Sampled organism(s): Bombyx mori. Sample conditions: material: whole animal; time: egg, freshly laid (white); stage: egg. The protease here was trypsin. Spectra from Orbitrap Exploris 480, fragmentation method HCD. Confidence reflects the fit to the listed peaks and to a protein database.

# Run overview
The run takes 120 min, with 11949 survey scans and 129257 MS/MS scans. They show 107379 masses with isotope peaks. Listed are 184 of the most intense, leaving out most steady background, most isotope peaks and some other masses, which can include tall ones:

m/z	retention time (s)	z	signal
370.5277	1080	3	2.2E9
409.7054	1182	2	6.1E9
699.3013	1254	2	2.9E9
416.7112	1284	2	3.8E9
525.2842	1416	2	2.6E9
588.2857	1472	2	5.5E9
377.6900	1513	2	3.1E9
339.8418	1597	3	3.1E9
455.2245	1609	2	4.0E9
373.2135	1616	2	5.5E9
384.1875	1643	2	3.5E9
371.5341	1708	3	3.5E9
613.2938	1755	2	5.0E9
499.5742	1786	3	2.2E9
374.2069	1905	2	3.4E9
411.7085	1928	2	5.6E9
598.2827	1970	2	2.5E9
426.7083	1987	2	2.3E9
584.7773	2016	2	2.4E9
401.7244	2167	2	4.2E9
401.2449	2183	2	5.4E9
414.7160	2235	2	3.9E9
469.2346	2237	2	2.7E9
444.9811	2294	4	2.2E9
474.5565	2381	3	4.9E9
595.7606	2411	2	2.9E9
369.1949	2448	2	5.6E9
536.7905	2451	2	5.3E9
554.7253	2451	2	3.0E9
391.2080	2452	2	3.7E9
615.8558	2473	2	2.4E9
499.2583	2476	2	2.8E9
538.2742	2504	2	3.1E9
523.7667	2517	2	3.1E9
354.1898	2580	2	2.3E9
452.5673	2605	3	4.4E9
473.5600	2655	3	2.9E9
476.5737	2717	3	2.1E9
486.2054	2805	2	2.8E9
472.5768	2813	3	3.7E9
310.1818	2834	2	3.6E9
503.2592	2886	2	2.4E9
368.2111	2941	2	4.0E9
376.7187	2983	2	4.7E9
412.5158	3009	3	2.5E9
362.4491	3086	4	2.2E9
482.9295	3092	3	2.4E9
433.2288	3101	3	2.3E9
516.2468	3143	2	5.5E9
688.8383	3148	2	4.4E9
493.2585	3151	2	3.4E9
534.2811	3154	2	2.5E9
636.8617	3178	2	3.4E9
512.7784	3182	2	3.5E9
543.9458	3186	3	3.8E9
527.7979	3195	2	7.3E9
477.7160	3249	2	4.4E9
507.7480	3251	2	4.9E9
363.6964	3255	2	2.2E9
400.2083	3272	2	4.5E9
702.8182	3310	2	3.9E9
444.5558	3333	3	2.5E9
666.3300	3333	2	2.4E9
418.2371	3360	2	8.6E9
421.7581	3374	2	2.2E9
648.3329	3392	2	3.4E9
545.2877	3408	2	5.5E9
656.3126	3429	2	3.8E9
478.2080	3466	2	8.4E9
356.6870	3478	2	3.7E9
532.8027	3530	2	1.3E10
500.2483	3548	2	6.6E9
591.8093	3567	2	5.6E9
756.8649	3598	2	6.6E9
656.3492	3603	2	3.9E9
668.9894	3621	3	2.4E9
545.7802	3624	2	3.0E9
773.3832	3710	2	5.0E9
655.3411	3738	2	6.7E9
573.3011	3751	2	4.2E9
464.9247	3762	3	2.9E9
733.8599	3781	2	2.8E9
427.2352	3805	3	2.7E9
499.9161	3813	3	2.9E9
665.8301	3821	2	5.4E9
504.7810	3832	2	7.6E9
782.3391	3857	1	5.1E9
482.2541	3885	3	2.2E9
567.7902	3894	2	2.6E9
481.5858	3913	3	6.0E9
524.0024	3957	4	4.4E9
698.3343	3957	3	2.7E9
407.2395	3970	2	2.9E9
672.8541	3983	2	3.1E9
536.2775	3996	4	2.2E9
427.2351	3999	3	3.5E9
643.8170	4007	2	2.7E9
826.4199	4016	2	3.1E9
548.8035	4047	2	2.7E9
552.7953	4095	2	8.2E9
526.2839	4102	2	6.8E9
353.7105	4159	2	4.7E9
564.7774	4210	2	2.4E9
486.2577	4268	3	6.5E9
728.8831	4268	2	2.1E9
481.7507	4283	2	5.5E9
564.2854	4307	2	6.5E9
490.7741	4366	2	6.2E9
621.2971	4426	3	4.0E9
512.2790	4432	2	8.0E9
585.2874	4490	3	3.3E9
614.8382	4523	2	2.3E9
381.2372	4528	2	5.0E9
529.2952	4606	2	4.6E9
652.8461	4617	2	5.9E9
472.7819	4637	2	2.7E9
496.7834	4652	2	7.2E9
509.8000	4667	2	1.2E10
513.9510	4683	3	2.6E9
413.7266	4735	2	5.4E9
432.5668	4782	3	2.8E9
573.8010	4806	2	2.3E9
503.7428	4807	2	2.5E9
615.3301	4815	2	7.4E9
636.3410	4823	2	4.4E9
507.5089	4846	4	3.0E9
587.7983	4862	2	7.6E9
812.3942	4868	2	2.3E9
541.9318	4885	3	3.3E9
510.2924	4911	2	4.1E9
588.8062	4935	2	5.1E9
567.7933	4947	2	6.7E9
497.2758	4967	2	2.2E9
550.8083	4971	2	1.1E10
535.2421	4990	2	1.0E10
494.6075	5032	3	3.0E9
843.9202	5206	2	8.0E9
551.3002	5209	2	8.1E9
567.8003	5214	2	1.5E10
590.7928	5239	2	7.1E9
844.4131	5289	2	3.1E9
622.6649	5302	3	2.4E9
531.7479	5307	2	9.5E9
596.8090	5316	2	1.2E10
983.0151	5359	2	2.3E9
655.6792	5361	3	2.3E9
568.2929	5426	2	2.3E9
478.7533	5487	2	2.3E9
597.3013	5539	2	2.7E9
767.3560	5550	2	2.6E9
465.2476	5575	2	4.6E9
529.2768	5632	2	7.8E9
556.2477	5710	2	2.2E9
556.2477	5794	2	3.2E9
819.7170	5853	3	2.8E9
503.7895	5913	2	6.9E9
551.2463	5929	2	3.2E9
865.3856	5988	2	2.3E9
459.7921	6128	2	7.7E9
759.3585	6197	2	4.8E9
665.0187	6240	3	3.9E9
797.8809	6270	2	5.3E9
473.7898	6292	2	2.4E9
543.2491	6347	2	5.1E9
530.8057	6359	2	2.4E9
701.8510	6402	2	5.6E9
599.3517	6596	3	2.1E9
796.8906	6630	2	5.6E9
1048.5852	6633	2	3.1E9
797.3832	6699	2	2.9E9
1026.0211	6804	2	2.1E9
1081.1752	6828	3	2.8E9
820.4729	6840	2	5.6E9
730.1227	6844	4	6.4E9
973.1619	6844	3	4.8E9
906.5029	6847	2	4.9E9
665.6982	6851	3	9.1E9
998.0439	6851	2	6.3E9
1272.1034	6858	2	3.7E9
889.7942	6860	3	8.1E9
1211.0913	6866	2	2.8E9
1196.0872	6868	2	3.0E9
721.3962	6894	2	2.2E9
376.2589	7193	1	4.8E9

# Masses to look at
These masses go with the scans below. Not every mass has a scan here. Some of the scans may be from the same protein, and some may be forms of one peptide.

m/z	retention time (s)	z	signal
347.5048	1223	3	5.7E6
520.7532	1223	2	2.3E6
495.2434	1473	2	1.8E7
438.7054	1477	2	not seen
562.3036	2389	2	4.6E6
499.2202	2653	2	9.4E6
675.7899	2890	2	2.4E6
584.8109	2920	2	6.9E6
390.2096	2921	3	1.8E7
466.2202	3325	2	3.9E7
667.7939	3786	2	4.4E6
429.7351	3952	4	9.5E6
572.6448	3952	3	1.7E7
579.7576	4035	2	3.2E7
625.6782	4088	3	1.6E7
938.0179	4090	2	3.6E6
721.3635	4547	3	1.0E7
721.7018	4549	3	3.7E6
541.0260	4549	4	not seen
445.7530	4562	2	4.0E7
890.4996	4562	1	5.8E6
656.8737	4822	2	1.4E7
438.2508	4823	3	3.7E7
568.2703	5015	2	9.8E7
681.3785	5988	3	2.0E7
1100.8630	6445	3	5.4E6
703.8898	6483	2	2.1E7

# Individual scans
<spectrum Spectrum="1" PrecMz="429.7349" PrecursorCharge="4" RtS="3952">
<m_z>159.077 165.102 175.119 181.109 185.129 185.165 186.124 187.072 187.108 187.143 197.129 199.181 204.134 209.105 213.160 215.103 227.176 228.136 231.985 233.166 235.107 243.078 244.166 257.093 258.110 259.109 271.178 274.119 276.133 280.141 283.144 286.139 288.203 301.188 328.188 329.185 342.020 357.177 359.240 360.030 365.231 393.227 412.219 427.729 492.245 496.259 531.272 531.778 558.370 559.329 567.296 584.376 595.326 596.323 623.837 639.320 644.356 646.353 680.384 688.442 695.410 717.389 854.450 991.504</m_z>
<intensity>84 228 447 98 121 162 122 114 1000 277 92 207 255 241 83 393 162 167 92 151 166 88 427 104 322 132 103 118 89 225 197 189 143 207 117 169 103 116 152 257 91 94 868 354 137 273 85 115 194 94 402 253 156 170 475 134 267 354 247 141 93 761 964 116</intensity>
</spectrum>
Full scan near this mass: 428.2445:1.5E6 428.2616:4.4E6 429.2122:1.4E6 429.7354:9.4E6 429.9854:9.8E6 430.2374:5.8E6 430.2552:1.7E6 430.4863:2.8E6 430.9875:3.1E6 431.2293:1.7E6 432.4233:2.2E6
Fragment ions:
175.119,y1
258.110,b3
271.178,y2-17
280.141,internal AAH
286.139,internal ADV
288.203,y2
328.188,internal DVL
329.185,a4
357.177,b4
359.240,y3
393.227,internal LAAH
427.729,y8^2
496.259,y9^2
531.778,y10^2
559.329,y5
567.296,y11^2
623.837,y12^2
646.353,y6
680.384,y13^2
717.389,y7
854.450,y8
991.504,y9
Candidates, best first:
* AADVLLAAHHASEAALR - 99%
From: Peptidase M24 domain-containing protein (101746307, A0A8R2AWE7)

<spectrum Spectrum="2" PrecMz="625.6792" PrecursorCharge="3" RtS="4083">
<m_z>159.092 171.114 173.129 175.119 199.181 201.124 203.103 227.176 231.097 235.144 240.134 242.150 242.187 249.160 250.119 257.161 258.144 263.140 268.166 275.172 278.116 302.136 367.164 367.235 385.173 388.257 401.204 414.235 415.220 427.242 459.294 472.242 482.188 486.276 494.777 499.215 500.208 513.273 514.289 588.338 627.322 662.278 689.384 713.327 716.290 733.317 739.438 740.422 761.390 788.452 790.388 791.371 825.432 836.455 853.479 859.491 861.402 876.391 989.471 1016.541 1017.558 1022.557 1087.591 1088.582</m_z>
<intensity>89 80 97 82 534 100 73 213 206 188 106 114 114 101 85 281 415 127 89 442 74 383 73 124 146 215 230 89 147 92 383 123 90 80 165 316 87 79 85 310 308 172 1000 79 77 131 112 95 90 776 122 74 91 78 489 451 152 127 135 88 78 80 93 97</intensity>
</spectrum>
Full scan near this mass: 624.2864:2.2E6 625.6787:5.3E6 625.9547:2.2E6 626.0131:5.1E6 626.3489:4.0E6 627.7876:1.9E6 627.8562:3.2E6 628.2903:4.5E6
Fragment ions:
171.114,internal AV
173.129,internal VT-28
199.181,a2
201.124,internal VT
203.103,internal TE-28
227.176,b2
231.097,internal TE
242.150,internal IQ
242.187,internal LK
250.119,internal NY-28
257.161,y2-18
258.144,y2-17
275.172,y2
278.116,internal NY
302.136,internal TEA
385.173,internal PGTE
388.257,y3
401.204,internal AVTE
415.220,internal TEAI
427.242,b8^2
459.294,y4
499.215,internal PGTEN
588.338,y5
662.278,internal PGTENY
689.384,y6
739.438,b7
788.452,y7
836.455,b8-17
853.479,b8
859.491,y8
1016.541,b9
1022.557,y9
1087.591,b10
Candidates, best first:
* LLKPGTENYAVTEAIQK - 99%
From: Peptidase M24 domain-containing protein (101746307, A0A8R2AWE7)

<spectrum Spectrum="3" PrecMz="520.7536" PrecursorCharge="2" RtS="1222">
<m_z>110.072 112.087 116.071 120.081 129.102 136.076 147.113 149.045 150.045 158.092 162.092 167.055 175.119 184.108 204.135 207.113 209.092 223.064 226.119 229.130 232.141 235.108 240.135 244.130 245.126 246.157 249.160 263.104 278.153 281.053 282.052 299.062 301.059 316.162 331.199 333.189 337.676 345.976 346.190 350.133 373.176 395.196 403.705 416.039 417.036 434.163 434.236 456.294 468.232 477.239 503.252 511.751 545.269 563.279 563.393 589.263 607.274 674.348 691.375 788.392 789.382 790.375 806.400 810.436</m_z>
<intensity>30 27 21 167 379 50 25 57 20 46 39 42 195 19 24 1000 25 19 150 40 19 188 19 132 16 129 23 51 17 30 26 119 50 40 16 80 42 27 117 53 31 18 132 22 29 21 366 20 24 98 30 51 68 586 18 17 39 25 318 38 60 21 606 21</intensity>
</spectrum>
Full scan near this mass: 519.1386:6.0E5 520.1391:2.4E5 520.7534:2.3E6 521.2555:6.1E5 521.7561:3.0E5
Fragment ions:
112.087,immonium R-17
120.081,immonium F
158.092,y1-17
175.119,y1
207.113,a2
229.130,y2-17
235.108,b2
244.130,internal DK
246.157,y2
263.104,internal FD
316.162,y3-17
333.189,y3
337.676,y6-17^2
346.190,y6^2
350.133,b3
395.196,y7-17^2
403.705,y7^2
434.236,y4
468.232,y8-18^2
477.239,y8^2
511.751,precursor-18^2
545.269,y5-18
563.279,y5
589.263,b5-18
607.274,b5
674.348,y6-17
691.375,y6
788.392,y7-18
789.382,y7-17
806.400,y7
Candidates, best first:
* SFDKETSAR - 99%
From: Peptidase M24 domain-containing protein (101746307, A0A8R2AWE7)

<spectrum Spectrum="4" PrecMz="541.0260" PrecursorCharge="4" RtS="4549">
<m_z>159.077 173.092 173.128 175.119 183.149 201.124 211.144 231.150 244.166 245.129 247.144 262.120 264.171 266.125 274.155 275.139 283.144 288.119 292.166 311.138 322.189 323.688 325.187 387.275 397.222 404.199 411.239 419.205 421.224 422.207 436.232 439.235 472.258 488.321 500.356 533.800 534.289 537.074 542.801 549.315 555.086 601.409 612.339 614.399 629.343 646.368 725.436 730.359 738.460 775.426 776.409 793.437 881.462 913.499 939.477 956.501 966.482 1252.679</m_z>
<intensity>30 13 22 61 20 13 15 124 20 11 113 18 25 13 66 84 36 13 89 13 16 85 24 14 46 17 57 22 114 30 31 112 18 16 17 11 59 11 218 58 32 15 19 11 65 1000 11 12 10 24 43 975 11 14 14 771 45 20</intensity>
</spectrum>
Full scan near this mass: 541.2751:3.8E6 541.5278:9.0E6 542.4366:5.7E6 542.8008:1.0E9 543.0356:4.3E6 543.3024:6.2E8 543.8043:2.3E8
Fragment ions:
173.128,a2
201.124,b2
244.166,a3
725.436,y6
913.499,y8
1252.679,y11
Candidates, best first:
* ISAEYGC[+57.0215]KPIEGMLSHQLK - 90%
From: Peptidase M24 domain-containing protein (101746307, A0A8R2AWE7)

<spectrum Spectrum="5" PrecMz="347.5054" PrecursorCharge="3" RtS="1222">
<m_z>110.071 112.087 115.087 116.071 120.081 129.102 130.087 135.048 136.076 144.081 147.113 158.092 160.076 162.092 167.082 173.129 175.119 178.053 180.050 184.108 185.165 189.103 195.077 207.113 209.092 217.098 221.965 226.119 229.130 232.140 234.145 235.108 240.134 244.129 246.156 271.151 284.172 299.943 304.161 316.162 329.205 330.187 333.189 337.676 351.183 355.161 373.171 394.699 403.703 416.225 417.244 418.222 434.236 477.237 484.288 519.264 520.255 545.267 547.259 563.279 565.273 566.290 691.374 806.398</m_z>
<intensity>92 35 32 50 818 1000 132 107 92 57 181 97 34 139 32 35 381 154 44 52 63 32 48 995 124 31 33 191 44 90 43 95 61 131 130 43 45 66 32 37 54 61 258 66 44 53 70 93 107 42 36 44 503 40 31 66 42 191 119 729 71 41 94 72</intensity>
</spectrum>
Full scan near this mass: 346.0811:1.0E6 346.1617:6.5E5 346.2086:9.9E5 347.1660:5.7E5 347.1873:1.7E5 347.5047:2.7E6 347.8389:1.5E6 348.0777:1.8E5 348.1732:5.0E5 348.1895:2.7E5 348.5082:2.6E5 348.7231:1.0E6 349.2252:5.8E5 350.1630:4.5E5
The same neutral mass as scan 3, at another charge and at about the same time. Recurring here: scan 3's y2, y3, y4, y5, y6, y7, y7^2 and y8^2.
Fragment ions:
112.087,immonium R-17
120.081,immonium F
158.092,y1-17
175.119,y1
207.113,a2
217.098,b2-18
229.130,y2-17
235.108,b2
244.129,internal DK
246.156,y2
316.162,y3-17
333.189,y3
337.676,y6-17^2
355.161,internal DKE-18
373.171,internal DKE
394.699,y7-18^2
403.703,y7^2
416.225,y4-18
434.236,y4
477.237,y8^2
545.267,y5-18
563.279,y5
691.374,y6
806.398,y7
Candidates, best first:
* SFDKETSAR - 99%
From: Peptidase M24 domain-containing protein (101746307, A0A8R2AWE7)

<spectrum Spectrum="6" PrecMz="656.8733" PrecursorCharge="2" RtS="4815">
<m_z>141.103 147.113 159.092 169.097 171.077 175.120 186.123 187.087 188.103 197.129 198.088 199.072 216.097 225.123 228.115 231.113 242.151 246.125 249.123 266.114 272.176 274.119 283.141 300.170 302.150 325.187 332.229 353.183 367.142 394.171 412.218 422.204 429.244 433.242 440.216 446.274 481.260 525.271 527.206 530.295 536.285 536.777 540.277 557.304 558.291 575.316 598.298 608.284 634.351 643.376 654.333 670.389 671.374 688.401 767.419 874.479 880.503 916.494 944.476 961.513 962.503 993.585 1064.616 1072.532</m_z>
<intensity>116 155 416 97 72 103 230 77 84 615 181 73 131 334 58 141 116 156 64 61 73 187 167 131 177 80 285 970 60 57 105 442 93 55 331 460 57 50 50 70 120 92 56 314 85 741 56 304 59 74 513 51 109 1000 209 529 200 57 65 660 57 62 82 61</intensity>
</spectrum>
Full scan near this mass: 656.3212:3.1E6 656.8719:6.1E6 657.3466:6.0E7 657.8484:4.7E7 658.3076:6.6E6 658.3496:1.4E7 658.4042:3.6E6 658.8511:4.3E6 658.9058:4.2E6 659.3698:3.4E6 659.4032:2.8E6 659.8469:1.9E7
Fragment ions:
175.120,y1
231.113,b2-18
249.123,b2
302.150,b3-18
433.242,b4
654.333,y6
767.419,y7
880.503,y8
993.585,y9
1064.616,y10
Candidates, best first:
* FTALLLPSGTHR - 90%
From: Peptidase M24 domain-containing protein (101746307, A0A8R2AWE7)

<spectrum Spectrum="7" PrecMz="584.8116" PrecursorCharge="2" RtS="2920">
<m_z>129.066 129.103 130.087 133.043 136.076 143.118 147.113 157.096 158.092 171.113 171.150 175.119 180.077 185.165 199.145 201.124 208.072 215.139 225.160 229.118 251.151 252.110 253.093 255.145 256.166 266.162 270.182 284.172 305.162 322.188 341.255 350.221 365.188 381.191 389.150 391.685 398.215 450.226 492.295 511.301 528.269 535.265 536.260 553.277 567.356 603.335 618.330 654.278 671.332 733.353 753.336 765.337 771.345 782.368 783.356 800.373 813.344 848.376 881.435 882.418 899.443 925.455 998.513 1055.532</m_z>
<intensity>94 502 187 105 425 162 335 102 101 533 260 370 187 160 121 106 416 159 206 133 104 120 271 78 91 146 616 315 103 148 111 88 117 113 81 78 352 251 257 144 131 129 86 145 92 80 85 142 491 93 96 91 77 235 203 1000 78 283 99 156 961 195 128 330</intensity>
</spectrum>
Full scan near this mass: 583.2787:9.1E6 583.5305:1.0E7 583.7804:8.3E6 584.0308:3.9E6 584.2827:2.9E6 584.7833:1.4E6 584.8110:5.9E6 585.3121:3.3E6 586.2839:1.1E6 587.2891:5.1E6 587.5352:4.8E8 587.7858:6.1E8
Fragment ions:
129.103,y1-18
130.087,y1-17
133.043,immonium C(cam)
143.118,a2
147.113,y1
157.096,internal GV
171.113,b2
171.150,internal VV-28
199.145,internal VV
201.124,internal VE-28
229.118,internal VE
252.110,internal NH
256.166,internal GVV
266.162,y2-18
270.182,b3
284.172,y2
381.191,y3-17
389.150,internal VEC[+57.0215]
391.685,y6-18^2
398.215,y3
450.226,y7^2
511.301,y4
528.269,y9^2
671.332,y5
782.368,y6-18
800.373,y6
881.435,y7-18
882.418,y7-17
899.443,y7
998.513,y8
1055.532,y9
Candidates, best first:
* LGVVEC[+57.0215]INHK - 99%
From: Peptidase M24 domain-containing protein (101746307, A0A8R2AWE7)

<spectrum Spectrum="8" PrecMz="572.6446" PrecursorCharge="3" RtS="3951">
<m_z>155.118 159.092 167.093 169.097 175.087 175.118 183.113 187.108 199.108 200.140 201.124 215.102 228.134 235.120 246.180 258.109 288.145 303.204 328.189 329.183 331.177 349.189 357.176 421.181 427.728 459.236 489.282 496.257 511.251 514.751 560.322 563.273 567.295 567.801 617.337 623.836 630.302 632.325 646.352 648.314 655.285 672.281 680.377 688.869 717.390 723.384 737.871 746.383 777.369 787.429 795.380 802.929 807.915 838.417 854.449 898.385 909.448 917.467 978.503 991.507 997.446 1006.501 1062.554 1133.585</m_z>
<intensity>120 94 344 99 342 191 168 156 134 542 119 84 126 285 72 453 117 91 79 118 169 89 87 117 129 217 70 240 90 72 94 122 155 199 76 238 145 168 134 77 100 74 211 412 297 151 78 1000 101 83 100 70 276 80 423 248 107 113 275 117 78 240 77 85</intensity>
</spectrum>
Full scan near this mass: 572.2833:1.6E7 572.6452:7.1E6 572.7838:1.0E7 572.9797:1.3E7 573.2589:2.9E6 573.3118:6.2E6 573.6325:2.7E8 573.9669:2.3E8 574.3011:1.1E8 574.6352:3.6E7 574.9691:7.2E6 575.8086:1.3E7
Same neutral mass as scan 1, at another charge and at about the same time. Recurring here: that scan's y7, y8, y8^2, y9, y9^2, y11^2, y12^2 and y13^2.
Fragment ions:
175.118,y1
258.109,b3
328.189,internal DVL
329.183,a4
357.176,b4
427.728,y8^2
496.257,y9^2
567.295,y11^2
567.801,y11^2 iso1
623.836,y12^2
646.352,y6
680.377,y13^2
717.390,y7
787.429,y15^2
854.449,y8
991.507,y9
1062.554,y10
1133.585,y11
Candidates, best first:
* AADVLLAAHHASEAALR - 99%
From: Peptidase M24 domain-containing protein (101746307, A0A8R2AWE7)

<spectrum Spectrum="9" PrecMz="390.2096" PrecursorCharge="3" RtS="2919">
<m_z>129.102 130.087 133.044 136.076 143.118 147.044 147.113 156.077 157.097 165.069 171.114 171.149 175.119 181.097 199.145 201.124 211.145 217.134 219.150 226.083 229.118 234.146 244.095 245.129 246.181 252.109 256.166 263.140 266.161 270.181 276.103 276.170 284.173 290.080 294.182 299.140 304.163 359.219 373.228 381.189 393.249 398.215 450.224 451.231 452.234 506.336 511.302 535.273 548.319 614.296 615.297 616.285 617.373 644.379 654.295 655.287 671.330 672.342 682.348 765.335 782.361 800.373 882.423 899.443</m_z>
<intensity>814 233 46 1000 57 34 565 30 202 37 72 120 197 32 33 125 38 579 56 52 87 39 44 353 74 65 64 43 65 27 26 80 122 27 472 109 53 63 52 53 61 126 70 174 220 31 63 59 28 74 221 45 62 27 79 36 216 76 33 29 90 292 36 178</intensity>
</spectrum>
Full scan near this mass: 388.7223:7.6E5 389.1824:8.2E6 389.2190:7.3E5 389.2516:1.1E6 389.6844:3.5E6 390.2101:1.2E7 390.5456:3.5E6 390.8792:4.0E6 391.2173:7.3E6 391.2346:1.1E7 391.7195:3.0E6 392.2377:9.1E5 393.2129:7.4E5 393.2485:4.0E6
The same neutral mass as scan 7, in a different charge state and at about the same time. Shared peaks include that scan's y1, y2, y3, y4, y5, y6, y7 and y7^2.
Fragment ions:
129.102,y1-18
130.087,y1-17
133.044,immonium C(cam)
143.118,a2
147.113,y1
171.114,b2
256.166,internal GVV
266.161,y2-18
270.181,b3
284.173,y2
381.189,y3-17
398.215,y3
450.224,y7^2
511.302,y4
671.330,y5
782.361,y6-18
800.373,y6
882.423,y7-17
899.443,y7
Candidates, best first:
* LGVVEC[+57.0215]INHK - 99%
From: Peptidase M24 domain-containing protein (101746307, A0A8R2AWE7)

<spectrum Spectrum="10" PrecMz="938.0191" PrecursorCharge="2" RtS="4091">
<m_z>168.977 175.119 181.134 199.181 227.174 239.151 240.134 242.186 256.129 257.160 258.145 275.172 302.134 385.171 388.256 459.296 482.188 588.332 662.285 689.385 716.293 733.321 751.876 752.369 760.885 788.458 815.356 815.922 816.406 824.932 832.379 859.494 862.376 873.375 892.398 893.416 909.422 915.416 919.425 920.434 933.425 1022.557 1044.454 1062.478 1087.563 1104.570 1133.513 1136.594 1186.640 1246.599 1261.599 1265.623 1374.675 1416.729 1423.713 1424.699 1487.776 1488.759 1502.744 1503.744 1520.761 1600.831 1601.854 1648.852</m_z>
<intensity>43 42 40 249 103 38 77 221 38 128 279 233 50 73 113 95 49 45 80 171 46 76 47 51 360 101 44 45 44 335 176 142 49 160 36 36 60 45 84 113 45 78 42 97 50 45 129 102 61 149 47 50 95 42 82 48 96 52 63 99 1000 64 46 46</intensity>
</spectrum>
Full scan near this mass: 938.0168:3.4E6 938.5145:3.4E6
The same neutral mass as scan 2, in a different charge state and at about the same time. Shared peaks include scan 2's y2, y3, y4, y5, y6, y7, y8 and y9.
Fragment ions:
199.181,a2
227.174,b2
242.186,internal LK
256.129,internal PGT
257.160,y2-18
258.145,y2-17
275.172,y2
302.134,internal TEA
385.171,internal PGTE
388.256,y3
459.296,y4
588.332,y5
689.385,y6
751.876,y14-18^2
752.369,y14-17^2
760.885,y14^2
788.458,y7
815.922,y15-18^2
816.406,y15-17^2
824.932,y15^2
859.494,y8
1022.557,y9
1087.563,b10
1136.594,y10
1186.640,b11
1265.623,y11
1416.729,b13
1423.713,y13
1487.776,b14
1502.744,y14-18
1503.744,y14-17
1520.761,y14
1600.831,b15
1648.852,y15
Candidates, best first:
* LLKPGTENYAVTEAIQK - 99%
From: Peptidase M24 domain-containing protein (101746307, A0A8R2AWE7)

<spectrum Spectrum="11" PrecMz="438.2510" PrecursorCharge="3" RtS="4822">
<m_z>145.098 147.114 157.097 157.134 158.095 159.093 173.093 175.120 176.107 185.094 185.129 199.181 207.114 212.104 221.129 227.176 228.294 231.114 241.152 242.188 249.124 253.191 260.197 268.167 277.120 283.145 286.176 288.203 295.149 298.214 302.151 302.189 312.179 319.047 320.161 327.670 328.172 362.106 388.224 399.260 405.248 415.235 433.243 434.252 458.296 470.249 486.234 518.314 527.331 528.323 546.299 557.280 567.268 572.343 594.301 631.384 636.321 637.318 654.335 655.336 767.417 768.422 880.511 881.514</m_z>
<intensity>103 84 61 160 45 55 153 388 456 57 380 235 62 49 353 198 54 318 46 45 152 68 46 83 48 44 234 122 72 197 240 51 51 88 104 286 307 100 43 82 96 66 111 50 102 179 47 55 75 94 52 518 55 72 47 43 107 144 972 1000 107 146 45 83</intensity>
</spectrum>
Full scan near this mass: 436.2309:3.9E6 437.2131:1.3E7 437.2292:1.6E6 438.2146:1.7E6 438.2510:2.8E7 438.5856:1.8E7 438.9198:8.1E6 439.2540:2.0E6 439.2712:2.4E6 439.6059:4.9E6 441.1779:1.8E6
Same neutral mass as scan 6, at another charge and at about the same time. Shared peaks include scan 6's b2, b4, y1, y6, y7 and y8.
Fragment ions:
145.098,internal TA-28
157.097,internal PS-28
157.134,internal AL-28
158.095,y1-17
173.093,internal TA
175.120,y1
185.094,internal PS
185.129,internal AL
199.181,internal LL-28
207.114,y3^2
221.129,a2
227.176,internal LL
231.114,b2-18
249.124,b2
268.167,internal TAL-18
286.176,internal TAL
295.149,y2-17
298.214,internal ALL
302.151,b3-18
312.179,y2
320.161,b3
327.670,y6^2
399.260,internal TALL
405.248,a4
415.235,b4-18
433.243,b4
470.249,y4
528.323,b5-18
557.280,y5
636.321,y6-18
654.335,y6
767.417,y7
880.511,y8
Candidates, best first:
* FTALLLPSGTHR - 99%
From: Peptidase M24 domain-containing protein (101746307, A0A8R2AWE7)

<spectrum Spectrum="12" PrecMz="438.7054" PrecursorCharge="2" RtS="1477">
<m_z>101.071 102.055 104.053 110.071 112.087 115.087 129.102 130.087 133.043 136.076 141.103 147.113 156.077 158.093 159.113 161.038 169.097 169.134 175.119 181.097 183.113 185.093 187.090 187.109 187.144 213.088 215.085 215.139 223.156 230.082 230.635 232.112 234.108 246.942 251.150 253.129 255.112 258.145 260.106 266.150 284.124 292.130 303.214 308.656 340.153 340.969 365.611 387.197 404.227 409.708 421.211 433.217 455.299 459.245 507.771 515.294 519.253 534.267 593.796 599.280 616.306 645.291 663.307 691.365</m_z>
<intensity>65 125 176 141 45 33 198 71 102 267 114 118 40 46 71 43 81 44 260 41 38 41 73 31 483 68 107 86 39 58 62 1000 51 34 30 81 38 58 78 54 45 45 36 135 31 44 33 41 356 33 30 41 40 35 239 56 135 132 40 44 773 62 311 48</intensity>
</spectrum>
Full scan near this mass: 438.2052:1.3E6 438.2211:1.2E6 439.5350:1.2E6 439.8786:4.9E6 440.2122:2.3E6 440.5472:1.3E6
Fragment ions:
112.087,immonium R-17
133.043,a1
158.093,y1-17
175.119,y1
185.093,internal PD-28
213.088,internal PD
232.112,a2
260.106,b2
284.124,internal PDA
308.656,y6^2
387.197,y4-17
404.227,y4
519.253,y5
599.280,y6-17
616.306,y6
Candidates, best first:
* C[+57.0215]VPDASAR at M+1 - 95%
From: Peptidase M24 domain-containing protein (101746307, A0A8R2AWE7)

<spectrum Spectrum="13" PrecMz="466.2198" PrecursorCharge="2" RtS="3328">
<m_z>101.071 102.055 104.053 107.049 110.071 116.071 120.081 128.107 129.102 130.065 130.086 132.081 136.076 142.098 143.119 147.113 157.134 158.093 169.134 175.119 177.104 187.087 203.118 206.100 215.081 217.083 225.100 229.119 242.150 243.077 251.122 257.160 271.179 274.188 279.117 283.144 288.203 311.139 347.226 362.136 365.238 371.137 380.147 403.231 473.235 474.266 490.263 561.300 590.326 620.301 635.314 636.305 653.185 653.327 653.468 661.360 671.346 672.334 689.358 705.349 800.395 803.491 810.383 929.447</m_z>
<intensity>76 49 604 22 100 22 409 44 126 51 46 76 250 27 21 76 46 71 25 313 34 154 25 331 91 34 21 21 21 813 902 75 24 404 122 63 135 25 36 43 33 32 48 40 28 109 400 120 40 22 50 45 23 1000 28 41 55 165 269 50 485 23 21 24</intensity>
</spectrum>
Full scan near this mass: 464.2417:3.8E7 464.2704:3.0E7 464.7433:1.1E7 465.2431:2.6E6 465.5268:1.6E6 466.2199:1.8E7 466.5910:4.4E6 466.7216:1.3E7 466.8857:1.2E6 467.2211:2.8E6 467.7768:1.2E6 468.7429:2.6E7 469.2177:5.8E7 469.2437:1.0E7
Fragment ions:
102.055,immonium E
104.053,immonium M
120.081,immonium F
136.076,immonium Y
158.093,y1-17
175.119,y1
217.083,internal SE
229.119,internal EV
251.122,a2
257.160,y2-17
274.188,y2
279.117,b2
283.144,internal FY-28
311.139,internal FY
362.136,internal YSE-18
380.147,internal YSE
403.231,y3
473.235,y4-17
490.263,y4
635.314,y5-18
636.305,y5-17
653.327,y5
800.395,y6
Candidates, best first:
* MFYSEVR - 99%
From: Peptidase M24 domain-containing protein (101746307, A0A8R2AWE7)

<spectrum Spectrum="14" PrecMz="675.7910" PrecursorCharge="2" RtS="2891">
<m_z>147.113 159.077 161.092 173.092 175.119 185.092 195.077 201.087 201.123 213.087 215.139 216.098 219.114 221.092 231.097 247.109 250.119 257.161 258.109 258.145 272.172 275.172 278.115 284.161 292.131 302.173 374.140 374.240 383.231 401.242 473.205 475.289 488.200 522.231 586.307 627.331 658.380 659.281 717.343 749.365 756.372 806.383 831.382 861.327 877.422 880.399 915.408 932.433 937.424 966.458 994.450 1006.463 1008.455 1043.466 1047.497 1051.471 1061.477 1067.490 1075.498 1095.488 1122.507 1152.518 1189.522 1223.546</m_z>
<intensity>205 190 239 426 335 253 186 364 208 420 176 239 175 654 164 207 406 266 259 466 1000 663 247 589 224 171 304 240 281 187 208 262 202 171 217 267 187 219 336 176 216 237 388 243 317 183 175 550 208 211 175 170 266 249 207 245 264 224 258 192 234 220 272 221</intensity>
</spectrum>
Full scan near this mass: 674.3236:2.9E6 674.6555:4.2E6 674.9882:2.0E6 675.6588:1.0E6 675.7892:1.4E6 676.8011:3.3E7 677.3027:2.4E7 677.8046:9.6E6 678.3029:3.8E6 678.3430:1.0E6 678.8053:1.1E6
Fragment ions:
159.077,b2
161.092,y2
488.200,b5
861.327,b8
Candidates, best first:
* TGAEEPM[+15.9949]EVETAA - 90%
From: Peptidase M24 domain-containing protein (101746307, A0A8R2AWE7)

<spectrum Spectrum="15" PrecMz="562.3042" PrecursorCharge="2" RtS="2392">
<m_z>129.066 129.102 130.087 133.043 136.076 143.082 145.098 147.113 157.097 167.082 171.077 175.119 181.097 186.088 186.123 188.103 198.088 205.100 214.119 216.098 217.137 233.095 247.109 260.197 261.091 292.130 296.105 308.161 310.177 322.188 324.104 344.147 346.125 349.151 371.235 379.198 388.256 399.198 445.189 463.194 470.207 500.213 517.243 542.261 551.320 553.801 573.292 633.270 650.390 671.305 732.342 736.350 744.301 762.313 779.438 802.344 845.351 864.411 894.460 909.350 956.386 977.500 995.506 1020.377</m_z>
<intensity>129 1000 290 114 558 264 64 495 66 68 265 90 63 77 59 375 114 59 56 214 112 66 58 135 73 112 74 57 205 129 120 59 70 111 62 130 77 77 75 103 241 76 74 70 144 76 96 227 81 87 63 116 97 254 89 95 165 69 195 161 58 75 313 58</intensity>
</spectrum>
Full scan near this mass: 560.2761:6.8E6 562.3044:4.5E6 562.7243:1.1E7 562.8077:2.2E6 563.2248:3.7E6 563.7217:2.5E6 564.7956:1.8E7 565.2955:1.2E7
Fragment ions:
129.102,y1-18
130.087,y1-17
136.076,immonium Y
147.113,y1
260.197,y2
344.147,internal DEV
346.125,internal TDE
388.256,y3
551.320,y4
573.292,b5
650.390,y5
736.350,b6
779.438,y6
864.411,b7
894.460,y7
977.500,b8
995.506,y8
Candidates, best first:
* KTDEVYQLK - 99%
From: Peptidase M24 domain-containing protein (101746307, A0A8R2AWE7)
Probably mixed in: NTM[+15.9949]EYC[+57.0215]YK (2+), giving b2 216.098, y2 310.177, y3 470.207, y4 633.270, y5 762.313, y6 909.350

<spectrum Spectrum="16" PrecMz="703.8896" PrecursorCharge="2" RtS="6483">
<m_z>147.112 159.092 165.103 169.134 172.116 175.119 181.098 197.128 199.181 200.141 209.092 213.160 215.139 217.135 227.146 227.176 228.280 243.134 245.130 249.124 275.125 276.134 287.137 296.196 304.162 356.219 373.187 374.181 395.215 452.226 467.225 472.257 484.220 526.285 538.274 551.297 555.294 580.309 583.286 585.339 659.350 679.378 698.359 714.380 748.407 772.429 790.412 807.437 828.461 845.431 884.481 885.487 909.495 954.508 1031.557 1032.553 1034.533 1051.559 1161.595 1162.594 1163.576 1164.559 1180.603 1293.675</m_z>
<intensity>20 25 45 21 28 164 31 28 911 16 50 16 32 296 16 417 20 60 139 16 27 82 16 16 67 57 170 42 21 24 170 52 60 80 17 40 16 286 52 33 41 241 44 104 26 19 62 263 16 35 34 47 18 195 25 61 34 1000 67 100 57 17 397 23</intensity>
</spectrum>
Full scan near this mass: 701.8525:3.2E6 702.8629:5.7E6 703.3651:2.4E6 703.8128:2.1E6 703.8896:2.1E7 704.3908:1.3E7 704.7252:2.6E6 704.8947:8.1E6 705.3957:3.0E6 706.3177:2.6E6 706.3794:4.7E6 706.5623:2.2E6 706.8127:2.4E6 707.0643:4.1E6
Fragment ions:
175.119,y1
199.181,a2
213.160,internal VL
215.139,internal IE-28
217.135,internal PF-28
227.176,b2
243.134,internal IE
245.130,internal PF
276.134,internal FQ
287.137,y2-17
304.162,y2
356.219,b3
373.187,internal PFQ
395.215,y6-18^2
467.225,y3
472.257,internal PFQV
526.285,y8^2
580.309,y4
585.339,internal PFQVL
679.378,y5
748.407,internal PFQVLY
790.412,y6-17
807.437,y6
954.508,y7
1034.533,y8-17
1051.559,y8
1162.594,y9-18
1163.576,y9-17
1180.603,y9
1293.675,y10
Candidates, best first:
* LIEPFQVLYER - 99%
From: Peptidase M24 domain-containing protein (101746307, A0A8R2AWE7)

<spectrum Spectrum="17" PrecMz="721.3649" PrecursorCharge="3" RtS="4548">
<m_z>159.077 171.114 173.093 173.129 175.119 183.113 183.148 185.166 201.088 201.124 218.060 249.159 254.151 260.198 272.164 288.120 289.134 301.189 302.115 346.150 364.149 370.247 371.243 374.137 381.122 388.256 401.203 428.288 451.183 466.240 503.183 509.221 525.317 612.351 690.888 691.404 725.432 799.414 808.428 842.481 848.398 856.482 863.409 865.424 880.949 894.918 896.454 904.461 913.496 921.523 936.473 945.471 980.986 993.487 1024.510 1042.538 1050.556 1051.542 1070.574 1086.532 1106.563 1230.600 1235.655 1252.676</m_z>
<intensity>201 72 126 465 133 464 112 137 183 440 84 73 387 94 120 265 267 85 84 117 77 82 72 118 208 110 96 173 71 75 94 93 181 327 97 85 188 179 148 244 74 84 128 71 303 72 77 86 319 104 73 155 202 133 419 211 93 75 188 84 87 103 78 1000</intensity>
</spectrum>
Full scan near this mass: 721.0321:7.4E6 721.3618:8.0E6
Fragment ions:
159.077,internal SA
173.093,internal AE-28
173.129,a2
183.113,b2-18
201.088,internal AE
201.124,b2
218.060,internal GC[+57.0215]
254.151,b3-18
260.198,y2
272.164,b3
288.120,internal SAE
289.134,internal C[+57.0215]K
364.149,internal AEY
370.247,y3-18
381.122,internal YGC[+57.0215]
388.256,y3
401.203,b4
451.183,internal SAEY
466.240,internal LSHQ
509.221,internal YGC[+57.0215]K
525.317,y4
612.351,y5
690.888,y12^2
725.432,y6
799.414,y14^2
856.482,y7
880.949,y15^2
913.496,y8
936.473,y16-18^2
945.471,y16^2
980.986,y17^2
1024.510,y18^2
1042.538,y9
1235.655,y11-17
1252.676,y11
Candidates, best first:
* ISAEYGC[+57.0215]KPIEGMLSHQLK at M+1 - 99%
From: Peptidase M24 domain-containing protein (101746307, A0A8R2AWE7)

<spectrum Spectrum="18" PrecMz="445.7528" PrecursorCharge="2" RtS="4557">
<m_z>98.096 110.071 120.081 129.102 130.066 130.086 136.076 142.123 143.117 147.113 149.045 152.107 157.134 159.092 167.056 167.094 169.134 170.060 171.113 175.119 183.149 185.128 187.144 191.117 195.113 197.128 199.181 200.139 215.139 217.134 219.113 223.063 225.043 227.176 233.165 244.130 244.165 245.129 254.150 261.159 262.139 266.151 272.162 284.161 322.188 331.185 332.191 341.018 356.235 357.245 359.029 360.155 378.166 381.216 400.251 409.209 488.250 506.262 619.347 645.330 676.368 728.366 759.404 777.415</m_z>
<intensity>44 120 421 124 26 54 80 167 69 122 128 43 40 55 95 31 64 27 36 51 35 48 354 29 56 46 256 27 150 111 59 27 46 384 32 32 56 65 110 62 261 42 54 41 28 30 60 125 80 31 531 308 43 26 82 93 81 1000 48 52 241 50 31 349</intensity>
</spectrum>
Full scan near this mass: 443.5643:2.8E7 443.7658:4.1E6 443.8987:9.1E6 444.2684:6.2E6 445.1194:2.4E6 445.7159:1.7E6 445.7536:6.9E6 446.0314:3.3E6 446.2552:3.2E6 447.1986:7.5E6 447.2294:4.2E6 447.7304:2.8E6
Fragment ions:
120.081,immonium F
129.102,y1-18
130.086,y1-17
143.117,internal GL-28
147.113,y1
171.113,internal GL
187.144,a2
197.128,b2-18
215.139,b2
217.134,internal PF-28
244.130,y2-18
244.165,a3
245.129,internal PF
254.150,b3-18
262.139,y2
272.162,b3
360.155,internal PFD
409.209,y3
488.250,y4-18
506.262,y4
619.347,y5
676.368,y6
759.404,y7-18
777.415,y7
Candidates, best first:
* ITGLPFDK - 99%
From: Peptidase M24 domain-containing protein (101746307, A0A8R2AWE7)

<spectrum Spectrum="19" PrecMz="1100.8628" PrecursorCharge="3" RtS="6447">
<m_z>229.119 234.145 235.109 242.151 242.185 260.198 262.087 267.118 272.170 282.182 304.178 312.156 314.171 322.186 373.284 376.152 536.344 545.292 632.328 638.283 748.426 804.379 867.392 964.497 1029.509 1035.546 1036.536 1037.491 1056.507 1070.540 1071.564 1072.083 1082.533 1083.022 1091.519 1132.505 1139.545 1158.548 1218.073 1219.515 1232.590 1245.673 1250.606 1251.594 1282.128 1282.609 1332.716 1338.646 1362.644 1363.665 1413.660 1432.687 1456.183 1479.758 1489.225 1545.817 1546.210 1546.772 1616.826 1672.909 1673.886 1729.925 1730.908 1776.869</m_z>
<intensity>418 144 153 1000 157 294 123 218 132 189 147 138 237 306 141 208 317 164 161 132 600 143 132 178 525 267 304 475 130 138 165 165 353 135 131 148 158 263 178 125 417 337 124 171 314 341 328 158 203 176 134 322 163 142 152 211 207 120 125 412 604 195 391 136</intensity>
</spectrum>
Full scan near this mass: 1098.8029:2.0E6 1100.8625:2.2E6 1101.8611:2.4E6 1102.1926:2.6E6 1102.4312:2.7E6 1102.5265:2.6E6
Fragment ions:
242.151,b3
242.185,y2-18
260.198,y2
282.182,internal PIA
373.284,y3
376.152,internal PDY
536.344,y4
748.426,y6
964.497,y8
1035.546,y9
1082.533,y18^2
1139.545,y19^2
1232.590,y21^2
1245.673,y11
1250.606,b12
1282.128,y22^2
1332.716,y12
1456.183,y25^2
1479.758,y13
1616.826,y14
1776.869,y15
Candidates, best first:
* GIAFSTC[+57.0215]VSVNNC[+57.0215]IC[+57.0215]HFSPIASEPDYILK at M+1 - 99%
From: Peptidase M24 domain-containing protein (101746307, A0A8R2AWE7)

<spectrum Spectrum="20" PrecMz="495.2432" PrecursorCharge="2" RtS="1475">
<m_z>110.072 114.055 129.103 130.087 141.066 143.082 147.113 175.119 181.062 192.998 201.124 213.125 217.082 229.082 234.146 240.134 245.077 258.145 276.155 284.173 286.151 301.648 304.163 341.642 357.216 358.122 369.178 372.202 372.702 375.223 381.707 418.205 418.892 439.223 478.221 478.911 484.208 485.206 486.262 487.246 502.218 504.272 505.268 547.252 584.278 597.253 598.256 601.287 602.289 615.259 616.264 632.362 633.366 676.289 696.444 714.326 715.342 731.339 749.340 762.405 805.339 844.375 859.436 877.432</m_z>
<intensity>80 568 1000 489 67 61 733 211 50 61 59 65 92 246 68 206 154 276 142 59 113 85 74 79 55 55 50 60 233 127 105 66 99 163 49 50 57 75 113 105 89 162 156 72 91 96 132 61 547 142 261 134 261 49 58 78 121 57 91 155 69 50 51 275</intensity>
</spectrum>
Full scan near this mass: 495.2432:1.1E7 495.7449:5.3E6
Fragment ions:
114.055,b1
129.103,y1-18
130.087,y1-17
147.113,y1
229.082,b2
258.145,y2-18
276.155,y2
357.216,y3-18
358.122,b3
372.202,y6-18^2
375.223,y3
486.262,y4-18
487.246,y4-17
502.218,internal DEKE
504.272,y4
597.253,b5-18
615.259,b5
632.362,y5
714.326,b6
Candidates, best first:
* [+42.0106]-ADEKEVEK - 99%
From: Peptidase M24 domain-containing protein (101746307, A0A8R2AWE7)

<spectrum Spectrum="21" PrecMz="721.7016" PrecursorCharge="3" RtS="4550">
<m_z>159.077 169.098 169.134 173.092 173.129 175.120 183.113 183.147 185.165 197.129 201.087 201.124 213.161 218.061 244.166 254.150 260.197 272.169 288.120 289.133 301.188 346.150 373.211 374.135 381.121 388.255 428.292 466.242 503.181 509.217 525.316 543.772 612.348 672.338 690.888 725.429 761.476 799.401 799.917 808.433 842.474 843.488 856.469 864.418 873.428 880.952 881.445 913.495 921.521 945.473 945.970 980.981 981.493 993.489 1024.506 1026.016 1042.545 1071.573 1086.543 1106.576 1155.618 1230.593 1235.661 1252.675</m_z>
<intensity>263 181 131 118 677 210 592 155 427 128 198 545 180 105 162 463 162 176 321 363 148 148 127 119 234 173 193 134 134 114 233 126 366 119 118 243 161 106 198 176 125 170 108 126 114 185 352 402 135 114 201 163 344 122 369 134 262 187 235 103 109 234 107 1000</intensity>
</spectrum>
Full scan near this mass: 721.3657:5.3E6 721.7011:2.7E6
Fragment ions:
159.077,internal SA
173.092,internal AE-28
173.129,a2
183.113,b2-18
201.087,internal AE
201.124,b2
218.061,internal GC[+57.0215]
244.166,a3
254.150,b3-18
260.197,y2
288.120,internal SAE
289.133,internal C[+57.0215]K
381.121,internal YGC[+57.0215]
388.255,y3
466.242,internal LSHQ
509.217,internal YGC[+57.0215]K
525.316,y4
612.348,y5
690.888,y12^2
725.429,y6
856.469,y7
880.952,y15^2
913.495,y8
945.473,y16^2
945.970,y16^2 iso1
980.981,y17^2
1024.506,y18^2
1042.545,y9
1155.618,y10
1230.593,b11-18
1235.661,y11-17
1252.675,y11
Candidates, best first:
* ISAEYGC[+57.0215]KPIEGMLSHQLK at M+2 - 99%
From: Peptidase M24 domain-containing protein (101746307, A0A8R2AWE7)

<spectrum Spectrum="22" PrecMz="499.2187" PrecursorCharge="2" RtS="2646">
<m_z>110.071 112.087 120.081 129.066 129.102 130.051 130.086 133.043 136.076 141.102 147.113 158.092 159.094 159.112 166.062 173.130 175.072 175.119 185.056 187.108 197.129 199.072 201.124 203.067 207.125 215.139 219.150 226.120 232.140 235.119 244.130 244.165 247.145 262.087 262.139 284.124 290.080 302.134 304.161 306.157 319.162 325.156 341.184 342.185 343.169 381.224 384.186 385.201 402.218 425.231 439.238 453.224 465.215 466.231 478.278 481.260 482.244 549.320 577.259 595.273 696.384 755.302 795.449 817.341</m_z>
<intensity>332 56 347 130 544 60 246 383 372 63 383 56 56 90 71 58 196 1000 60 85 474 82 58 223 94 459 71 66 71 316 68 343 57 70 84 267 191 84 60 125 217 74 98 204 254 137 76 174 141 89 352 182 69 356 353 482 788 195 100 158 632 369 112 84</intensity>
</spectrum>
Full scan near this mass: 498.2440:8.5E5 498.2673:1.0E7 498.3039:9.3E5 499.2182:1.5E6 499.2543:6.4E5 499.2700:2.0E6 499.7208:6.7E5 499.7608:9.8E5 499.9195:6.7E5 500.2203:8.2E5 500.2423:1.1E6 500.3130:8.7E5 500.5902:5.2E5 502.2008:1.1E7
Fragment ions:
120.081,immonium F
129.102,y1-18
130.086,y1-17
133.043,immonium C(cam)
147.113,y1
215.139,a2
244.130,y2-18
262.139,y2
302.134,y3-17
319.162,y3
466.231,y4
577.259,y5-18
595.273,y5
755.302,y6
Candidates, best first:
* EIC[+57.0215]EFGDK - 99%
From: Peptidase M24 domain-containing protein (101746307, A0A8R2AWE7)
Probably mixed in: DSVFAPHPK (2+), giving b2 203.067, y2 244.165, y3 381.224, y4 478.278, y6 696.384, y7 795.449

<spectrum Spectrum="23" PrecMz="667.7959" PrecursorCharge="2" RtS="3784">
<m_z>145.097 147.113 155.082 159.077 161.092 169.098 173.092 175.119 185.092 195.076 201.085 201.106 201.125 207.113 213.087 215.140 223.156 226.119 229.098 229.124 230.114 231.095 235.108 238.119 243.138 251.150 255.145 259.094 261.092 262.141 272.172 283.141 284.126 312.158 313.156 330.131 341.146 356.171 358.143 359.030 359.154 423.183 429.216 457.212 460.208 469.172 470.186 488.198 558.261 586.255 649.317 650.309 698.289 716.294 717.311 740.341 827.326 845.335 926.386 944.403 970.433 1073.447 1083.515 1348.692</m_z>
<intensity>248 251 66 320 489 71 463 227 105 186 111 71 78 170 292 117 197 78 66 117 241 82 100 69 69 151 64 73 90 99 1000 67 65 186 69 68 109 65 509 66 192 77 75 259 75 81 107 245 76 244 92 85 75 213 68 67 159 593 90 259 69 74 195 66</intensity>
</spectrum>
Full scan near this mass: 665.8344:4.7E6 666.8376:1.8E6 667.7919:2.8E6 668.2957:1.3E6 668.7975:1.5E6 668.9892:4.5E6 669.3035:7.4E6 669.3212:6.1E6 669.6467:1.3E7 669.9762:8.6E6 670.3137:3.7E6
Relative to scan 14, this peptide measures about 15.99 Da lighter. The peaks in common include that scan's b2, b5 and y2. Shifted by that mass: scan 14's b8 to 845.335.
Fragment ions:
159.077,b2
161.092,y2
230.114,b3
262.141,y3
330.131,internal AEE
341.146,b4-18
358.143,internal EPM
359.154,b4
457.212,internal PMEV
460.208,a5
470.186,b5-18
488.198,b5
586.255,internal PMEVE
698.289,b7-18
716.294,b7
827.326,b8-18
845.335,b8
926.386,b9-18
944.403,b9
1073.447,b10
Candidates, best first:
* TGAEEPMEVETAA - 99%
From: Peptidase M24 domain-containing protein (101746307, A0A8R2AWE7)

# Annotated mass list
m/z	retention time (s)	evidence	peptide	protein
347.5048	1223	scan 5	SFDKETSAR	Peptidase M24 domain-containing protein (A0A8R2AWE7)
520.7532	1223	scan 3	SFDKETSAR	Peptidase M24 domain-containing protein (A0A8R2AWE7)
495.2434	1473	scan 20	[+42.0106]-ADEKEVEK	Peptidase M24 domain-containing protein (A0A8R2AWE7)
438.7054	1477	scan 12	C[+57.0215]VPDASAR at M+1	Peptidase M24 domain-containing protein (A0A8R2AWE7)
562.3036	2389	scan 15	KTDEVYQLK	Peptidase M24 domain-containing protein (A0A8R2AWE7)
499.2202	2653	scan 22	EIC[+57.0215]EFGDK	Peptidase M24 domain-containing protein (A0A8R2AWE7)
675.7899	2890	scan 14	TGAEEPM[+15.9949]EVETAA	Peptidase M24 domain-containing protein (A0A8R2AWE7)
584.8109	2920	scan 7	LGVVEC[+57.0215]INHK	Peptidase M24 domain-containing protein (A0A8R2AWE7)
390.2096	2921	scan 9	LGVVEC[+57.0215]INHK	Peptidase M24 domain-containing protein (A0A8R2AWE7)
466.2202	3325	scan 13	MFYSEVR	Peptidase M24 domain-containing protein (A0A8R2AWE7)
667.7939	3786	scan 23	TGAEEPMEVETAA	Peptidase M24 domain-containing protein (A0A8R2AWE7)
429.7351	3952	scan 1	AADVLLAAHHASEAALR	Peptidase M24 domain-containing protein (A0A8R2AWE7)
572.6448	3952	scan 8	AADVLLAAHHASEAALR	Peptidase M24 domain-containing protein (A0A8R2AWE7)
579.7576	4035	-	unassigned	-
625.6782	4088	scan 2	LLKPGTENYAVTEAIQK	Peptidase M24 domain-containing protein (A0A8R2AWE7)
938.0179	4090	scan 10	LLKPGTENYAVTEAIQK	Peptidase M24 domain-containing protein (A0A8R2AWE7)
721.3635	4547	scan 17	ISAEYGC[+57.0215]KPIEGMLSHQLK at M+1	Peptidase M24 domain-containing protein (A0A8R2AWE7)
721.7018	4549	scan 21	ISAEYGC[+57.0215]KPIEGMLSHQLK at M+2	Peptidase M24 domain-containing protein (A0A8R2AWE7)
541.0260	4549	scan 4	ISAEYGC[+57.0215]KPIEGMLSHQLK	Peptidase M24 domain-containing protein (A0A8R2AWE7)
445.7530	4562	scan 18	ITGLPFDK	Peptidase M24 domain-containing protein (A0A8R2AWE7)
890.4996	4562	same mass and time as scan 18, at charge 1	ITGLPFDK	Peptidase M24 domain-containing protein (A0A8R2AWE7)
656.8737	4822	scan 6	FTALLLPSGTHR	Peptidase M24 domain-containing protein (A0A8R2AWE7)
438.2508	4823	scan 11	FTALLLPSGTHR	Peptidase M24 domain-containing protein (A0A8R2AWE7)
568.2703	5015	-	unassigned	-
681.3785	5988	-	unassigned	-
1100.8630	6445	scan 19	GIAFSTC[+57.0215]VSVNNC[+57.0215]IC[+57.0215]HFSPIASEPDYILK at M+1	Peptidase M24 domain-containing protein (A0A8R2AWE7)
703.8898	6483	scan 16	LIEPFQVLYER	Peptidase M24 domain-containing protein (A0A8R2AWE7)

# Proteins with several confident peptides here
- Scans 1, 2, 3, 4, 5, 6, 7, 8, 9, 10, 11, 12, 13, 14, 15, 16, 17, 18, 19, 20, 21, 22 and 23: 15 peptides of Peptidase M24 domain-containing protein (101746307, A0A8R2AWE7). These scans cover residues 2-9, 38-53, 72-100, 135-187, 245-253, 259-265, 277-306, 316-335 and 367-379 of its 379 residues.